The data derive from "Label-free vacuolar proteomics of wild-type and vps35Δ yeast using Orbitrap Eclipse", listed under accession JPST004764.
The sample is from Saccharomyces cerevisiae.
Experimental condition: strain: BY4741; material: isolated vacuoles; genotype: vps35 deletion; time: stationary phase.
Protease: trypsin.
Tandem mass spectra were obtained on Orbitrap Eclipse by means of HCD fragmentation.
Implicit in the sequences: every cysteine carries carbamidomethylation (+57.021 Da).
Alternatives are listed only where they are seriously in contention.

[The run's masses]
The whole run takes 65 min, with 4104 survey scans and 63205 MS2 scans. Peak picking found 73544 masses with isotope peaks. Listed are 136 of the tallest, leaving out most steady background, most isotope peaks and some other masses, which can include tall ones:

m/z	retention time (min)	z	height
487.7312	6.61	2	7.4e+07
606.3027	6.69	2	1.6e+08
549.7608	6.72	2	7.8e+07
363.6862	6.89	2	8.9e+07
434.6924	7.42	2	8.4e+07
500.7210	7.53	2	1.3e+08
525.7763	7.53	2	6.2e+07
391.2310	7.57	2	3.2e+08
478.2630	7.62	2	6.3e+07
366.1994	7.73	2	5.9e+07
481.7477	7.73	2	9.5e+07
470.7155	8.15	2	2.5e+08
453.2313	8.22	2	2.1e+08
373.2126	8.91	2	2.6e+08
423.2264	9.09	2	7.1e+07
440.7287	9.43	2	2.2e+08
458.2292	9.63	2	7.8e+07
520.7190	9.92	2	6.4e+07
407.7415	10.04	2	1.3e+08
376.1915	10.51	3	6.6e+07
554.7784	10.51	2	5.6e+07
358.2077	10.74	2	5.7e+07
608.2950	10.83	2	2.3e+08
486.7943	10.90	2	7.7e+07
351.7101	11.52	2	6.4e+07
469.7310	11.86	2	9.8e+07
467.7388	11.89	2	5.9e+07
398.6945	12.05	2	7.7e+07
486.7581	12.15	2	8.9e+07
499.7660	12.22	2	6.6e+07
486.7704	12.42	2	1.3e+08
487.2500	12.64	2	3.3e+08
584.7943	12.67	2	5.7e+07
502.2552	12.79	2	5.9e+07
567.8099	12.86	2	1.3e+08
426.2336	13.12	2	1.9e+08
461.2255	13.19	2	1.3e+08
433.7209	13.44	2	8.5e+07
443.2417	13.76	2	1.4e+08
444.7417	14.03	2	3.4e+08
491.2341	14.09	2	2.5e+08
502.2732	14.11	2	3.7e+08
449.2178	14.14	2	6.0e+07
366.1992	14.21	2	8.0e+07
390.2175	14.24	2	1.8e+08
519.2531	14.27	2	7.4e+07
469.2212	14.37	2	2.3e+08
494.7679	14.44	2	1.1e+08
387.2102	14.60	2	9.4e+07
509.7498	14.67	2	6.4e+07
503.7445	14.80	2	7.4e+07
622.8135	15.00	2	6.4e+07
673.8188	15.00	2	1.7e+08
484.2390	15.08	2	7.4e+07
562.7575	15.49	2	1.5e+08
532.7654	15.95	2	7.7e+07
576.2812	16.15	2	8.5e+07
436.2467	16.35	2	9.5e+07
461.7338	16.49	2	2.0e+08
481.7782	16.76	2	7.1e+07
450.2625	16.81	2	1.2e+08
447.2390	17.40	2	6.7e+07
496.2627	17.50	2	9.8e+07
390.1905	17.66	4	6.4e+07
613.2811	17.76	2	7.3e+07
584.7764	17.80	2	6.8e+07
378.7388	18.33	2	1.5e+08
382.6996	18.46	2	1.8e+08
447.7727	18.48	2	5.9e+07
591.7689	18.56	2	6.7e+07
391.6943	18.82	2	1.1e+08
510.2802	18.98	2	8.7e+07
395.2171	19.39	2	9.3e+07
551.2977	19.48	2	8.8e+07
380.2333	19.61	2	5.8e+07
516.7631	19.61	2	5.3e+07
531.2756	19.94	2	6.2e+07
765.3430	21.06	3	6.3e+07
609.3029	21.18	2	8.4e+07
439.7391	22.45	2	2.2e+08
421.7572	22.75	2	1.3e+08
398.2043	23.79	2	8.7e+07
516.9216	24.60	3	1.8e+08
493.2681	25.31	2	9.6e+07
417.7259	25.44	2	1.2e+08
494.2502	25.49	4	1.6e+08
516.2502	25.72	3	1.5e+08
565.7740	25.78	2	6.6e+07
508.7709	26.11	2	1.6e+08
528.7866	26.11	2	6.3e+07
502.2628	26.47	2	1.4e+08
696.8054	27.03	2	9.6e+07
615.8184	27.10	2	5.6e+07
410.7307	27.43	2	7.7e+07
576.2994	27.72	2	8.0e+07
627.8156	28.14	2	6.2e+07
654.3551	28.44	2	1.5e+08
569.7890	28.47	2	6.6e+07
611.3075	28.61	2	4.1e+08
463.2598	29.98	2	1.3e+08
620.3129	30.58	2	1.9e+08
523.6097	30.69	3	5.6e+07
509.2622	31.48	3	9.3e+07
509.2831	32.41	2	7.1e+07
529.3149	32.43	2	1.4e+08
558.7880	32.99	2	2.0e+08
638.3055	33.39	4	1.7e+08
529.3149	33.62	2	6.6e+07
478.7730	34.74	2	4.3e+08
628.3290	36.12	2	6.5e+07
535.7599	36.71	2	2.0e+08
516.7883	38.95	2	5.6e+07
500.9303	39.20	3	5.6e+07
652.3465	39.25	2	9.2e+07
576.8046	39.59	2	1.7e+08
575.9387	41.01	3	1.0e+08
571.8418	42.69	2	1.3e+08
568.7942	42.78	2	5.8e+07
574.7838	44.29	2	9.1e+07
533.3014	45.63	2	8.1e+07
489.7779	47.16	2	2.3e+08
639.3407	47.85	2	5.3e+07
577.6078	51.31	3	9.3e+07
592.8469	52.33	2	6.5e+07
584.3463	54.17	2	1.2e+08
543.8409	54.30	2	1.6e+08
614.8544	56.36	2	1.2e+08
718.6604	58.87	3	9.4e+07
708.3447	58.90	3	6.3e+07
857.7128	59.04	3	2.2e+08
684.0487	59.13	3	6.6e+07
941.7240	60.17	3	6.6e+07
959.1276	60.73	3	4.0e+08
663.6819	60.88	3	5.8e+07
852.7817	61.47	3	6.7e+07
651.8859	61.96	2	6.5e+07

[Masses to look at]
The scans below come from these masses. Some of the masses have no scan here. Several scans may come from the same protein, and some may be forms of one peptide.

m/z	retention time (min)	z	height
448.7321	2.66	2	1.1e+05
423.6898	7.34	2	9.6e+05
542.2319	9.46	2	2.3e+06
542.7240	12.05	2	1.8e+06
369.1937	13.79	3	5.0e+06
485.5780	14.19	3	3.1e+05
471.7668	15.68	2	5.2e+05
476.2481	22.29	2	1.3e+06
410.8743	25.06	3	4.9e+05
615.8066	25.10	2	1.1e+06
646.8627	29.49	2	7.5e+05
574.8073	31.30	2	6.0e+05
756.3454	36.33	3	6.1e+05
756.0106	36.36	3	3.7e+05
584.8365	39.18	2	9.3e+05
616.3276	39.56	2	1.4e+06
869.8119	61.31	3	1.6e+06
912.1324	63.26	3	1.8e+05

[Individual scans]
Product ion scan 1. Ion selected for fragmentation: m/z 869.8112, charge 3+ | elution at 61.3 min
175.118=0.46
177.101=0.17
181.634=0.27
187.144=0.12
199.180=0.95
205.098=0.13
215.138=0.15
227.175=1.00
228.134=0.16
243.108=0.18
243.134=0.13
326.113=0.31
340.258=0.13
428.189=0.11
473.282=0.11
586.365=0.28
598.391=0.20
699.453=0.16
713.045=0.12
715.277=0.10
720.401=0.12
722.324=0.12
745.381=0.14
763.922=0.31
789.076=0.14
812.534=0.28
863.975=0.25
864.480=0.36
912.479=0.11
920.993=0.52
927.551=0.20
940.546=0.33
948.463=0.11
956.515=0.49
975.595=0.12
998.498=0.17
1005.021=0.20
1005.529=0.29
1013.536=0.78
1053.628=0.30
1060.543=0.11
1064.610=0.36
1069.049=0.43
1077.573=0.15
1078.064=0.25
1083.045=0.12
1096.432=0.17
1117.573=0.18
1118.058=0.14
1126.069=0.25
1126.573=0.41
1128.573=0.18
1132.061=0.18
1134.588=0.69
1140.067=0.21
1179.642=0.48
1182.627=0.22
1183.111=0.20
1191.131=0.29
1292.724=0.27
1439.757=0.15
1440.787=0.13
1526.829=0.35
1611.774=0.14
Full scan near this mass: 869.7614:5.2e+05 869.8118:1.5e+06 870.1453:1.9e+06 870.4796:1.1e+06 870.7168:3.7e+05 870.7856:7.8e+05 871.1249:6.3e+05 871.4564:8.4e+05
Candidate peptides:
#1 LLINQNANSLSFIDHDLILNAIR (prob. 99%)
Ion assignments:
mz,ion
175.12,y1
199.18,a2
227.18,b2
228.13,internal IN
243.11,internal NQ
340.26,b3
428.19,internal NQNA
473.28,y4
586.37,y5
699.45,y6
720.40,y12^2
763.92,y13^2
812.53,y7
863.98,y15^2
864.48,y15^2 isotope
912.48,y16-17^2
920.99,y16^2
927.55,y8
956.52,y17^2
1005.02,y18-17^2
1005.53,y18-17^2 isotope
1013.54,y18^2
1064.61,y9
1069.05,y19-17^2
1077.57,y19^2
1126.07,y20-17^2
1126.57,y20-17^2 isotope
1134.59,y20^2
1179.64,y10
1182.63,y21-17^2
1191.13,y21^2
1292.72,y11
1526.83,y13

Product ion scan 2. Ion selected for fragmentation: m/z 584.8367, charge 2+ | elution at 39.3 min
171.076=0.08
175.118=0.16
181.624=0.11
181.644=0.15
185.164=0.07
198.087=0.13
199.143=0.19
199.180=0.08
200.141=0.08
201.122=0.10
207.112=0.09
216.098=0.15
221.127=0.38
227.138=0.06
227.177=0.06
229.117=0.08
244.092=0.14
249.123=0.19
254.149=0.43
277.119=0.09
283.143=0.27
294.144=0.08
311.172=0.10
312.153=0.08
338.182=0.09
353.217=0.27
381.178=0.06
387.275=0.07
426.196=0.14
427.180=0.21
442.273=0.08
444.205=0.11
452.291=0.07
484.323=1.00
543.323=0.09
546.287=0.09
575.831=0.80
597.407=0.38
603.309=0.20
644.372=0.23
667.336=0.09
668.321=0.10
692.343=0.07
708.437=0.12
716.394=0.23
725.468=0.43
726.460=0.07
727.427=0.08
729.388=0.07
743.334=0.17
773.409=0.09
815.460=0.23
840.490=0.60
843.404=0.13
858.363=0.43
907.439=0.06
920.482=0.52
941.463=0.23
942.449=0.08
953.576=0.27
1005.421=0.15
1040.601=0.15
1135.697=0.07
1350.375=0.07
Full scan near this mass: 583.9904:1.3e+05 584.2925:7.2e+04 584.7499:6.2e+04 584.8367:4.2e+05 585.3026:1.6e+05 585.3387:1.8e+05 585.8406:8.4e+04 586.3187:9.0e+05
Candidate peptides:
#1 QSIDQLPLVR (prob. 99%)
Ion assignments:
mz,ion
175.12,y1
198.09,b2-18
201.12,internal SI
216.10,b2
229.12,internal ID
244.09,internal DQ
311.17,b3-18
312.15,b3-17
387.28,y3
426.20,b4-18
427.18,b4-17
444.21,b4
484.32,y4
575.83,p-18^2
597.41,y5
667.34,b6-18
668.32,b6-17
708.44,y6-17
725.47,y6
840.49,y7
953.58,y8
1040.60,y9

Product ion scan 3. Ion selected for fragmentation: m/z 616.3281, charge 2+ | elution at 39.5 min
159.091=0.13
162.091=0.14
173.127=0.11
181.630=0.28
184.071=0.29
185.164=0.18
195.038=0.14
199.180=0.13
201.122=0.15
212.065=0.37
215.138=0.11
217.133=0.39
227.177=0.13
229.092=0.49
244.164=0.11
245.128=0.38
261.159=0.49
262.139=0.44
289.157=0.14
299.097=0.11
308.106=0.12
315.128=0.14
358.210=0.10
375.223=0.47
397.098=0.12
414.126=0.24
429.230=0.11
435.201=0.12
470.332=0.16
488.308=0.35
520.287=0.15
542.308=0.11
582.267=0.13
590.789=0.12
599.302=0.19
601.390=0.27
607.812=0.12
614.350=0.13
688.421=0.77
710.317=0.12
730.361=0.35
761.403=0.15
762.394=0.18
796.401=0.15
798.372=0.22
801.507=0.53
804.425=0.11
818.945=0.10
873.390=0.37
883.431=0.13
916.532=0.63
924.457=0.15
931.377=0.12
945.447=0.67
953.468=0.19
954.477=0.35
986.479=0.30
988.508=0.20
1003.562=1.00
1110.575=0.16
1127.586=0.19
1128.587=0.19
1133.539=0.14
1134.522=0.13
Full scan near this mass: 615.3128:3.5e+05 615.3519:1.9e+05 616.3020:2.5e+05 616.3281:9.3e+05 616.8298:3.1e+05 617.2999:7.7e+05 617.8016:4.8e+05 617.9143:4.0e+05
Candidate peptides:
#1 NNSDLSLIIDK (prob. 99%)
Ion assignments:
mz,ion
212.07,b2-17
229.09,b2
262.14,y2
299.10,b3-17
375.22,y3
414.13,b4-17
429.23,internal DLSL
488.31,y4
601.39,y5
607.81,p-17^2
688.42,y6
801.51,y7
916.53,y8
1003.56,y9

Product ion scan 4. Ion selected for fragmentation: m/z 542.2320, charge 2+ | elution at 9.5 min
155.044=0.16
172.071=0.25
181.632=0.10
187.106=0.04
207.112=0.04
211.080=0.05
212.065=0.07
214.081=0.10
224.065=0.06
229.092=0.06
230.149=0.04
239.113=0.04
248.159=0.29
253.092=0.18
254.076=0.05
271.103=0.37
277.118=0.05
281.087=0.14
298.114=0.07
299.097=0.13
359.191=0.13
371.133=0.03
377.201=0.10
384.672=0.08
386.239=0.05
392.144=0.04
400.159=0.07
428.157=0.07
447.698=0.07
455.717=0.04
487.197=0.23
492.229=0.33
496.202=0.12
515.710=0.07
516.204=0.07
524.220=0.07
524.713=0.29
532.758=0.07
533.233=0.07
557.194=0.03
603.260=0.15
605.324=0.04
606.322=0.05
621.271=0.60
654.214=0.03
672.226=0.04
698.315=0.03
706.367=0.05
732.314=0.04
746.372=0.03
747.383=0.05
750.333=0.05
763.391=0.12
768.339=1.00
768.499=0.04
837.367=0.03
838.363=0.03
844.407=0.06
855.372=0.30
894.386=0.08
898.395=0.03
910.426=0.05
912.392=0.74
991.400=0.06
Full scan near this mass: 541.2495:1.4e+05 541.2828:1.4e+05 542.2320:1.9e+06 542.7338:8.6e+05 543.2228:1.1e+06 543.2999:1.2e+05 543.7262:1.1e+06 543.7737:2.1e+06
Candidate peptides:
#1 GNGSFEDETK (prob. 99%)
Ion assignments:
mz,ion
155.04,b2-17
172.07,b2
211.08,b3-18
212.07,b3-17
229.09,b3
230.15,y2-18
248.16,y2
277.12,internal FE
298.11,b4-18
299.10,b4-17
359.19,y3-18
377.20,y3
384.67,y6^2
392.14,internal FED
447.70,y8-18^2
492.23,y4
603.26,y5-18
621.27,y5
750.33,y6-18
768.34,y6
837.37,y7-18
855.37,y7
894.39,y8-18
912.39,y8

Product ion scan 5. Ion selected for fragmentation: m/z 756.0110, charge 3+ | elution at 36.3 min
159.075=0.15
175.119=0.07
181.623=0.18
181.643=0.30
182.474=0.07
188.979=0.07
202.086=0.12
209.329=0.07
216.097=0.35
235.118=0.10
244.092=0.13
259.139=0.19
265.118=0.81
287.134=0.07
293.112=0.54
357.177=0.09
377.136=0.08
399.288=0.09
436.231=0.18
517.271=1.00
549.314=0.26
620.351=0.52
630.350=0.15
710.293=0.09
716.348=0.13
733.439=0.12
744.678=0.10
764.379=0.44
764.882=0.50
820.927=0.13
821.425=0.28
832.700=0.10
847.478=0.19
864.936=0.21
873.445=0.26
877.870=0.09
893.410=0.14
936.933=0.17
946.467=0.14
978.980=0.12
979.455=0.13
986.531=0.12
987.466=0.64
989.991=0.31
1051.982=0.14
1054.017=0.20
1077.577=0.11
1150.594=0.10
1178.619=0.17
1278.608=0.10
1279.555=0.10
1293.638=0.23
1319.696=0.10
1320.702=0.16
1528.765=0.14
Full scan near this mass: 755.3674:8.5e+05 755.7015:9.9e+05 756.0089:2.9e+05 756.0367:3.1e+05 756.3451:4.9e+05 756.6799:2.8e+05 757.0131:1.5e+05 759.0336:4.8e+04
Candidate peptides:
#1 YETSEEPHDTTENIALFNR (prob. 99%)
Ion assignments:
mz,ion
175.12,y1
216.10,internal EN-28
235.12,internal PH
244.09,internal EN
265.12,a2
293.11,b2
357.18,internal ENI
436.23,y3
549.31,y4
620.35,y5
733.44,y6
764.38,y13^2
764.88,y13^2 isotope
847.48,y7
893.41,y15^2
936.93,y16^2
987.47,y17^2
1051.98,y18^2
1077.58,y9
1178.62,y10
1293.64,y11

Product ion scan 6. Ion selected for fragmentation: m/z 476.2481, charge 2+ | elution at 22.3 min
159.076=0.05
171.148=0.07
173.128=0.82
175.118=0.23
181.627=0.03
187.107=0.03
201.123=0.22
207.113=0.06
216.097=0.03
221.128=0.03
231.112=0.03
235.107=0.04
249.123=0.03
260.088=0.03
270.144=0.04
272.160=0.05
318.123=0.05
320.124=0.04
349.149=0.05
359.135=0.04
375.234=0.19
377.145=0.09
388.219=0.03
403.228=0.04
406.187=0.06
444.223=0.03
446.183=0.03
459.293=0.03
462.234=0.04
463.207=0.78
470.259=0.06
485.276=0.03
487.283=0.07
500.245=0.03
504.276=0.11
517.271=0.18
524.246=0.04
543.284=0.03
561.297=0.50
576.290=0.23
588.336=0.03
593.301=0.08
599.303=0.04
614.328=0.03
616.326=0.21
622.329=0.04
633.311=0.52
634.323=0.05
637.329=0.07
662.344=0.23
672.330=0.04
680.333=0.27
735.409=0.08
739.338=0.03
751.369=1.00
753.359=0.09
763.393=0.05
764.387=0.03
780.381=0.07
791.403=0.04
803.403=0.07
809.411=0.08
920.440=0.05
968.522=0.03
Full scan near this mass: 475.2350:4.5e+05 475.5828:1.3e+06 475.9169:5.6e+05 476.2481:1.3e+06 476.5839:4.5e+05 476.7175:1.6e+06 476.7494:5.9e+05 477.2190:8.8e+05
Candidate peptides:
#1 SIAYNLDR (prob. 99%)
Ion assignments:
mz,ion
173.13,a2
175.12,y1
201.12,b2
272.16,b3
349.15,internal AYN
403.23,y3
462.23,internal IAYN
500.25,y4-17
517.27,y4
662.34,b6
680.33,y5
751.37,y6
Probably mixed in: GDFGIGACR (2+, m/z 476.72): b3 320.12, b4 377.15, y3 406.19, y4 463.21, y5 576.29, y6 633.31, y7 780.38

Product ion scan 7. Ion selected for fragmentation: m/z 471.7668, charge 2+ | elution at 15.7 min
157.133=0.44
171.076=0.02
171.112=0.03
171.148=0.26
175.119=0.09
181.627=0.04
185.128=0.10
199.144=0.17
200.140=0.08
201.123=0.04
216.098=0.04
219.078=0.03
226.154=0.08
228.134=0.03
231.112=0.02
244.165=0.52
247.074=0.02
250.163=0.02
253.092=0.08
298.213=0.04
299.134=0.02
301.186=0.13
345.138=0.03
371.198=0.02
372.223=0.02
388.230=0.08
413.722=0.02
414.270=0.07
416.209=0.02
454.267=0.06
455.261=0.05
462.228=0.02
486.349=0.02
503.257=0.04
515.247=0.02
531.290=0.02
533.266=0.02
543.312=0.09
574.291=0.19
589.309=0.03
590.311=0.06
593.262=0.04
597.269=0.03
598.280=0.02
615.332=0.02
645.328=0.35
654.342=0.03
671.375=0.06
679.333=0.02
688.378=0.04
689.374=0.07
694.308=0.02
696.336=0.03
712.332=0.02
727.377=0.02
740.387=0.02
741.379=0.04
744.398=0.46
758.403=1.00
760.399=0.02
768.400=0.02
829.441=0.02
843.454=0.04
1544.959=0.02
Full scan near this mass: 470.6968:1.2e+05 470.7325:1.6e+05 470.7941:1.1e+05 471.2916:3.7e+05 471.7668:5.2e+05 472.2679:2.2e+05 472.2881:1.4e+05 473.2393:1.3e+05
Candidate peptides:
#1 VVVAADVNR (prob. 90%)
#2 LAIADSPQK (prob. 5%)
More than one sequence is compatible with the scan.
Ion assignments for the leading candidate:
mz,ion
171.15,a2
175.12,y1
199.14,b2
298.21,b3
371.20,y3-17
388.23,y3
413.72,y8-17^2
503.26,y4
574.29,y5
645.33,y6
727.38,y7-17
744.40,y7
843.45,y8

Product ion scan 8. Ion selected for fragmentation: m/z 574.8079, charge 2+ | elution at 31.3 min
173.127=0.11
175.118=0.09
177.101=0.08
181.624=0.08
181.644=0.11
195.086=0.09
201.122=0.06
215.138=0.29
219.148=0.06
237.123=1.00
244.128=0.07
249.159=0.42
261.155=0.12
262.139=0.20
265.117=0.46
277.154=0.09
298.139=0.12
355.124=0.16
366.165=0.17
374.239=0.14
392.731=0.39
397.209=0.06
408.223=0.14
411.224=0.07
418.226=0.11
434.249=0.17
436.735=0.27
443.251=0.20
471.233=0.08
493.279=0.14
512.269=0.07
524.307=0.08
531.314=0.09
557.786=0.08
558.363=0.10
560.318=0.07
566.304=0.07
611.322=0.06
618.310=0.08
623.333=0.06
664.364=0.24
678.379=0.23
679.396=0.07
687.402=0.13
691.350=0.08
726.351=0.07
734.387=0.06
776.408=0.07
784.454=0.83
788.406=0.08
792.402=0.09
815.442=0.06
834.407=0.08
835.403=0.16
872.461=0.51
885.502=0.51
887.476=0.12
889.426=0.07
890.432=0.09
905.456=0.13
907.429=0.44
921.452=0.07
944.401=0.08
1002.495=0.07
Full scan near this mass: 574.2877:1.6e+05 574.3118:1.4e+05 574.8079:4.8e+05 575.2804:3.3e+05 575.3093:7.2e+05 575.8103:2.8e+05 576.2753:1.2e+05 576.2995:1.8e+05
Candidate peptides:
#1 YLGHFLGVDK (prob. 99%)
Ion assignments:
mz,ion
244.13,y2-18
249.16,a2
262.14,y2
277.15,b2
408.22,y7^2
418.23,y4
436.74,y8^2
471.23,b4
493.28,y9^2
531.31,y5
566.30,p-17^2
618.31,b5
678.38,y6
788.41,b7
815.44,y7
872.46,y8
887.48,b8
1002.50,b9
Probably mixed in: TYTPEAILNK (2+, m/z 575.31): y2 261.16, b2 265.12, b3 366.17, y3 374.24, y5 558.36, y6 687.40, y7 784.45, y8 885.50

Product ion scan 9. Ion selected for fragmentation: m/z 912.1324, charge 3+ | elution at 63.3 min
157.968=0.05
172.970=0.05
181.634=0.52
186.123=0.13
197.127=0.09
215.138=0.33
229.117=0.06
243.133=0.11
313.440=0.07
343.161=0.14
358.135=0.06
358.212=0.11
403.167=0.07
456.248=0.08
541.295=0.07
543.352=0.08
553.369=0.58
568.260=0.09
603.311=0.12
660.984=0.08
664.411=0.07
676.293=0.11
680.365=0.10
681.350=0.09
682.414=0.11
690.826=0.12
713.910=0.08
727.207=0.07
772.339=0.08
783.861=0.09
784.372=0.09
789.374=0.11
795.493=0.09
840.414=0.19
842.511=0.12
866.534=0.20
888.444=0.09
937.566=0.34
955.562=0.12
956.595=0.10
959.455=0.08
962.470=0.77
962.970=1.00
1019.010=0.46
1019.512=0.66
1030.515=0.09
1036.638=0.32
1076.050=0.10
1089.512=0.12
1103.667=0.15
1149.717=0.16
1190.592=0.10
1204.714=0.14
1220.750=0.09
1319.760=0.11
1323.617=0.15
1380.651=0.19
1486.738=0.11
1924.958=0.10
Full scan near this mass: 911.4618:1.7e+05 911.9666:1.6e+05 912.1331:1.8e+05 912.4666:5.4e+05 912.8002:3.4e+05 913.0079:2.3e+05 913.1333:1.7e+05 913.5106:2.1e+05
Candidate peptides:
#1 EILDNILPFLWGPHGLNSDAEEVR (prob. 90%)
Ion assignments:
mz,ion
215.14,a2
243.13,b2
343.16,internal LDN
358.21,internal LPF
568.26,b5-17
603.31,y5
680.37,b6-18
681.35,b6-17
690.83,y13^2
783.86,y14^2
840.41,y15^2
962.47,y17^2
962.97,y17^2 isotope
1019.01,y18^2
1019.51,y18^2 isotope
1089.51,y10
1323.62,y12
1380.65,y13

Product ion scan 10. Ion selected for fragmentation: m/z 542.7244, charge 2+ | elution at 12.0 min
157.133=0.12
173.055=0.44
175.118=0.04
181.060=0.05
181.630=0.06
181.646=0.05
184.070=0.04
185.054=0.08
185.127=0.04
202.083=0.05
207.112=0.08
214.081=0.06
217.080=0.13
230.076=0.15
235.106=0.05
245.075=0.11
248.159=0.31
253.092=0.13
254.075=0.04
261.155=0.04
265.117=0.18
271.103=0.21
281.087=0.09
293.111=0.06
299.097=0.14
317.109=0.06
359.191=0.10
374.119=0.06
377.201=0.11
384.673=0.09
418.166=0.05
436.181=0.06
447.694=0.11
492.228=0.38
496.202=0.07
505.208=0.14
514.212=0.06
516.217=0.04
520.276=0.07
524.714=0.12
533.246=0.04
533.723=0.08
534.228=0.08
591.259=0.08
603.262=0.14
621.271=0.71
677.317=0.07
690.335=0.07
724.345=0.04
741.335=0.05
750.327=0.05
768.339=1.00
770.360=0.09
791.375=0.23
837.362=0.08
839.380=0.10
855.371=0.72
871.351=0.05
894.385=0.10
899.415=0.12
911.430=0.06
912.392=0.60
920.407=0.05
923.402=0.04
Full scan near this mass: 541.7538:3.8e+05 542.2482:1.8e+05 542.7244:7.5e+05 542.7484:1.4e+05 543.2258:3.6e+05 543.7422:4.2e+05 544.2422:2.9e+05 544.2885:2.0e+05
Compared with scan 4, this peptide measures about 0.98 Da heavier. Recurring here: scan 4's y2, y3, y4, y5, y6, y6^2, y7 and y8. Shifted by that mass: that scan's b2 to 173.06, b3 to 230.08.
Candidate peptides:
#1 GN[+0.9840]GSFEDETK (prob. 95%)
Ion assignments:
mz,ion
173.06,b2
202.08,a3
207.11,internal SF-28
217.08,internal ED-28
230.08,b3
235.11,internal SF
245.08,internal ED
248.16,y2
299.10,b4-18
317.11,b4
359.19,y3-18
374.12,internal EDE
377.20,y3
384.67,y6^2
447.69,y8-18^2
492.23,y4
505.21,y9-18^2
514.21,y9^2
533.72,p-18^2
534.23,p-18^2 isotope
603.26,y5-18
621.27,y5
750.33,y6-18
768.34,y6
837.36,y7-18
855.37,y7
894.39,y8-18
912.39,y8

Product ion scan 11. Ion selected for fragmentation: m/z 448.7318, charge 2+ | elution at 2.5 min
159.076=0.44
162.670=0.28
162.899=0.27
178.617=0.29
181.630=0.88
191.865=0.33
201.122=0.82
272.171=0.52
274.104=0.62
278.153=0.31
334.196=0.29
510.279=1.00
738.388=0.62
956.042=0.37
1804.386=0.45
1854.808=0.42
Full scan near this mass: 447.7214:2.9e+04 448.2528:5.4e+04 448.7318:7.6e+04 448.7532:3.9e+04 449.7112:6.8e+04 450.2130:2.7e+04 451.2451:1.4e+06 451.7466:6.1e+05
Candidate peptides:
#1 SADITHPR (prob. 98%)
Ion assignments:
mz,ion
159.08,b2
272.17,y2
274.10,b3
510.28,y4
738.39,y6

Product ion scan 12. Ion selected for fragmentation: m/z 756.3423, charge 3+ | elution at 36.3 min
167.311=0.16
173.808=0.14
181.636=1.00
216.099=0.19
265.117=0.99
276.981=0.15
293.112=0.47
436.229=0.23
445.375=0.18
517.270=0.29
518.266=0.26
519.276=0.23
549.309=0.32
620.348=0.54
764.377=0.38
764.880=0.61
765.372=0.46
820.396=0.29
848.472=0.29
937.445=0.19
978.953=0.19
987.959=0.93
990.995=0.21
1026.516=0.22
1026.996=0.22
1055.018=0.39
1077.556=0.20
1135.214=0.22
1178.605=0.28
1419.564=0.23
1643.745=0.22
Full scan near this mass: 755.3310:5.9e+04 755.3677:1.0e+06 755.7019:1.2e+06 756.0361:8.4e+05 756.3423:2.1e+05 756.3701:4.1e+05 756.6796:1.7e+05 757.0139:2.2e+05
Compared with scan 5, this peptide measures about 0.99 Da heavier. Recurring here: that scan's b2, y3, y4 and y5. Moved by the same mass, divided by the ion's charge: that scan's y7 to 848.47, y13^2 to 764.88, y16^2 to 937.45, y17^2 to 987.96.
Candidate peptides:
#1 YETSEEPHDTTEN[+0.9840]IALFNR (prob. 80%)
#2 none of these (prob. 20%)
Ion assignments:
mz,ion
265.12,a2
293.11,b2
436.23,y3
549.31,y4
620.35,y5
764.88,y13^2
820.40,y14-18^2
848.47,y7
937.45,y16^2
978.95,y17-18^2
987.96,y17^2
1419.56,b12

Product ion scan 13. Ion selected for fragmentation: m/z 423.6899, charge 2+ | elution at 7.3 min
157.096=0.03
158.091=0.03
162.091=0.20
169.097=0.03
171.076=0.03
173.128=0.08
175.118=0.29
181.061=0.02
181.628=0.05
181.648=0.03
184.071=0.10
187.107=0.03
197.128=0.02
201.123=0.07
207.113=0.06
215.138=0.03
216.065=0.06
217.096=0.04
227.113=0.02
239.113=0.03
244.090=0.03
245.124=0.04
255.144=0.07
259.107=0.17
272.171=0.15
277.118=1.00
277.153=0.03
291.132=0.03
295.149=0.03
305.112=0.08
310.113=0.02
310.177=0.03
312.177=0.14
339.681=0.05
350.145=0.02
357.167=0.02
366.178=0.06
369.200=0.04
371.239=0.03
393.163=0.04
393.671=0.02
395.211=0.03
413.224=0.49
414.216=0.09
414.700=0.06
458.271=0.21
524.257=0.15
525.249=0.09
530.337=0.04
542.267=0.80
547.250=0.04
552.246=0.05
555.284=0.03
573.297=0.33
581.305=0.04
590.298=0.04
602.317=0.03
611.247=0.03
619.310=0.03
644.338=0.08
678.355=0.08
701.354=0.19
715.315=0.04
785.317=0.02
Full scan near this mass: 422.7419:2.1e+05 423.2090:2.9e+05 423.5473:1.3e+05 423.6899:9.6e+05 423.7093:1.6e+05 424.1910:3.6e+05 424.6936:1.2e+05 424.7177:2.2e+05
Candidate peptides: none found

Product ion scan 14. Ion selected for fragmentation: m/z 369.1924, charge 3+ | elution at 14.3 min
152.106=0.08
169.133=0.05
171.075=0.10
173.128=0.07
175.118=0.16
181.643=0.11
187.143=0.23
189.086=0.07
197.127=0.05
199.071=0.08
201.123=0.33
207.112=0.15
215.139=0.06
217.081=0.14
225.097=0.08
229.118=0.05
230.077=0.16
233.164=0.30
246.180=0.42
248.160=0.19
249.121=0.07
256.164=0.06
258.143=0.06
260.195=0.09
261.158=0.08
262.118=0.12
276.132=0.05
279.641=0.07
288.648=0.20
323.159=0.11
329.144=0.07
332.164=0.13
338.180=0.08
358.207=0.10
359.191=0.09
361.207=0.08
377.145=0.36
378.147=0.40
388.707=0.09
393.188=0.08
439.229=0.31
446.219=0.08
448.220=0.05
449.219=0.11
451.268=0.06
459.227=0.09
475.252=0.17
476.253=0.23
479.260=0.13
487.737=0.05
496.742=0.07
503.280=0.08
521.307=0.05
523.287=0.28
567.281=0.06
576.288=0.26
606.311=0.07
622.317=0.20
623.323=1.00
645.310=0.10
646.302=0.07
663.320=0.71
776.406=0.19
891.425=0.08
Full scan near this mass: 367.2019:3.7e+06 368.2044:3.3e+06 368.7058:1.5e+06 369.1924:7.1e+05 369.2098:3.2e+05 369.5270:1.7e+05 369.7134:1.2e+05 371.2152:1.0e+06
Candidate peptides:
#1 LTDISHTYR (prob. 99%)
Ion assignments:
mz,ion
175.12,y1
187.14,a2
197.13,b2-18
215.14,b2
279.64,y4-18^2
288.65,y4^2
323.16,y5-18^2
332.16,y5^2
338.18,y2
388.71,y6^2
439.23,y3
446.22,y7^2
487.74,y8-18^2
496.74,y8^2
576.29,y4
645.31,y5-18
663.32,y5
776.41,y6
891.43,y7

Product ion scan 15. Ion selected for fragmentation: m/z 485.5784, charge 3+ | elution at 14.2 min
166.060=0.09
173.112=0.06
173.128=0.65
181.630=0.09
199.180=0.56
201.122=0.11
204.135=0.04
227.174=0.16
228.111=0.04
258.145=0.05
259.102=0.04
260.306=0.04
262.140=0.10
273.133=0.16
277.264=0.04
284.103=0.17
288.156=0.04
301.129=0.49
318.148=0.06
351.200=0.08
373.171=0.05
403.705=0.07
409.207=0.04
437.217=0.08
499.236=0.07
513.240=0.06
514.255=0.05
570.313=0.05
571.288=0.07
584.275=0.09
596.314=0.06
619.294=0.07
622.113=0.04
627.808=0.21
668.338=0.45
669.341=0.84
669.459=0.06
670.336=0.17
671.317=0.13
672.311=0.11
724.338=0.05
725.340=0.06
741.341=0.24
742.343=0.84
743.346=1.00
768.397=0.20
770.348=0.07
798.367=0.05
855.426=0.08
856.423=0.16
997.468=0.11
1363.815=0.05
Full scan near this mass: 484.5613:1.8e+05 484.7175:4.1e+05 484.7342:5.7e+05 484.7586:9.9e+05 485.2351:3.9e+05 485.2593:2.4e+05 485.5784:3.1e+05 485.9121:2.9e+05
Candidate peptides:
#1 SLSGIDNPTHATNK (prob. 90%)
Ion assignments:
mz,ion
173.13,a2
201.12,b2
288.16,b3
499.24,y9^2
619.29,y12-17^2
627.81,y12^2
768.40,y7
997.47,y9

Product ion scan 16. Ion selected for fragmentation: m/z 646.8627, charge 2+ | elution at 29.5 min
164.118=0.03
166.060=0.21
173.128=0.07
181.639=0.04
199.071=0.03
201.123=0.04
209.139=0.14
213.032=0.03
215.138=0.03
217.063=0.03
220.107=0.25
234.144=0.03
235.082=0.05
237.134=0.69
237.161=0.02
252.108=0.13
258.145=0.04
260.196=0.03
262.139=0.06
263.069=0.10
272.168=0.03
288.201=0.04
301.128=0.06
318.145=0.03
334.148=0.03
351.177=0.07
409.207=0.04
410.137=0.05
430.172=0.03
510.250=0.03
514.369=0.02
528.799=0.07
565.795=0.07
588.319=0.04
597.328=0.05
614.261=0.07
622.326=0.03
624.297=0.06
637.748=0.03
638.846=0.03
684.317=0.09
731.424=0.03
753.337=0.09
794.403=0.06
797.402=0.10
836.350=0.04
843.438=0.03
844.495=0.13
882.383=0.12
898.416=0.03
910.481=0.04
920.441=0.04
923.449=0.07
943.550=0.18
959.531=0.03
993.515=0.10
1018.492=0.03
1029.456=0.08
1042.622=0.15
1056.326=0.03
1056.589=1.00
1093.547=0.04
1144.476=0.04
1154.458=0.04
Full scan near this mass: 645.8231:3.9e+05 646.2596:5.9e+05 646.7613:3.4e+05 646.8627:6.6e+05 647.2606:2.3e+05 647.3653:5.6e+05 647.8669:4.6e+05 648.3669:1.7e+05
Candidate peptides:
#1 VHPDLTQEIIK (prob. 99%)
Ion assignments:
mz,ion
209.14,a2
237.13,b2
260.20,y2
528.80,y9^2
588.32,y10-18^2
597.33,y10^2
684.32,internal PDLTQE
731.42,y6
920.44,b8
959.53,y8
1056.59,y9
Probably mixed in: NHVVTNDLLLR (2+, m/z 647.37): b2 252.11, y2 288.20, b3 351.18, y4 514.37, y8 943.55, y9 1042.62

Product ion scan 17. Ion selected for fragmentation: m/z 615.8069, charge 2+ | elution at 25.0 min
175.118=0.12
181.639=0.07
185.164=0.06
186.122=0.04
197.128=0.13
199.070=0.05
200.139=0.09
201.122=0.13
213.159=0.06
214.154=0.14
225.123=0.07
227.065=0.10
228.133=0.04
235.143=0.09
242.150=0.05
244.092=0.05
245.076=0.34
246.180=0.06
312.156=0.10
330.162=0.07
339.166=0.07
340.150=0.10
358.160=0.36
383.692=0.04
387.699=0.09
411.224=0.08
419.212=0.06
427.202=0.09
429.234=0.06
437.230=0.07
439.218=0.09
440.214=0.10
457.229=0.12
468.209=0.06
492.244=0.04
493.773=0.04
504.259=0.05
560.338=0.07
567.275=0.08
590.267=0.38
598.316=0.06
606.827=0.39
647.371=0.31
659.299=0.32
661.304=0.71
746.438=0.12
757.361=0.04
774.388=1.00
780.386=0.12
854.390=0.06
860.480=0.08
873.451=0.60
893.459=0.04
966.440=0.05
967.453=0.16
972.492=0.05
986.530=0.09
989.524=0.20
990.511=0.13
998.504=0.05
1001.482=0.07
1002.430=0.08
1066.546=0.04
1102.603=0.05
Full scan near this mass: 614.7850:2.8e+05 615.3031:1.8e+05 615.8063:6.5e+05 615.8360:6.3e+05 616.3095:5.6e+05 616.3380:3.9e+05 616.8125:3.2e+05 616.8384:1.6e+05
Candidate peptides:
#1 EDIVLAYHDR (prob. 99%)
Ion assignments:
mz,ion
175.12,y1
185.16,internal IV-28
213.16,internal IV
227.07,b2-18
245.08,b2
330.16,a3
340.15,b3-18
358.16,b3
387.70,y6^2
427.20,y3
429.23,a4
437.23,y7^2
439.22,b4-18
457.23,b4
493.77,y8^2
590.27,y4
661.30,y5
757.36,y6-17
774.39,y6
873.45,y7
986.53,y8

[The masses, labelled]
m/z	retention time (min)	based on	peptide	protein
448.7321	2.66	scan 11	SADITHPR	VID22
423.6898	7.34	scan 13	unassigned	-
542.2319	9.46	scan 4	GNGSFEDETK	LPD1
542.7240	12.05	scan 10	GN[+0.9840]GSFEDETK	LPD1
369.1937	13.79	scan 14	LTDISHTYR	FAR7
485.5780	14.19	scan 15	SLSGIDNPTHATNK	GIS4
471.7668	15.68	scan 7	VVVAADVNR	ADE3
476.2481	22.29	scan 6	SIAYNLDR	VID22
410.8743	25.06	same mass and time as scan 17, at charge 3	EDIVLAYHDR	ADE6
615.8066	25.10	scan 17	EDIVLAYHDR	ADE6
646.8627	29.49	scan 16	VHPDLTQEIIK	VID22
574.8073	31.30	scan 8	YLGHFLGVDK	VID22
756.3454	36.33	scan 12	YETSEEPHDTTEN[+0.9840]IALFNR (uncertain)	FAR7, if the peptide is right
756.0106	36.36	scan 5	YETSEEPHDTTENIALFNR	FAR7
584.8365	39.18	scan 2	QSIDQLPLVR	YLR278C
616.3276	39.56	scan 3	NNSDLSLIIDK	VID22
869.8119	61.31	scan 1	LLINQNANSLSFIDHDLILNAIR	VID22
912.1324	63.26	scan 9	EILDNILPFLWGPHGLNSDAEEVR	ECM29

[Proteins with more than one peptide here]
- Scans 1, 3, 6, 8, 11 and 16: 6 peptides of Vacuolar import and degradation protein 22 (VID22, Q05934). These scans cover residues 71-80, 203-233, 242-252, 403-410 and 863-873 of its 901 residues.
- Scans 5 and 14: 2 peptides of Factor arrest protein 7 (FAR7, P43592). These scans cover residues 70-88 and 204-212 of its 221 residues. Scan 12 may belong here too.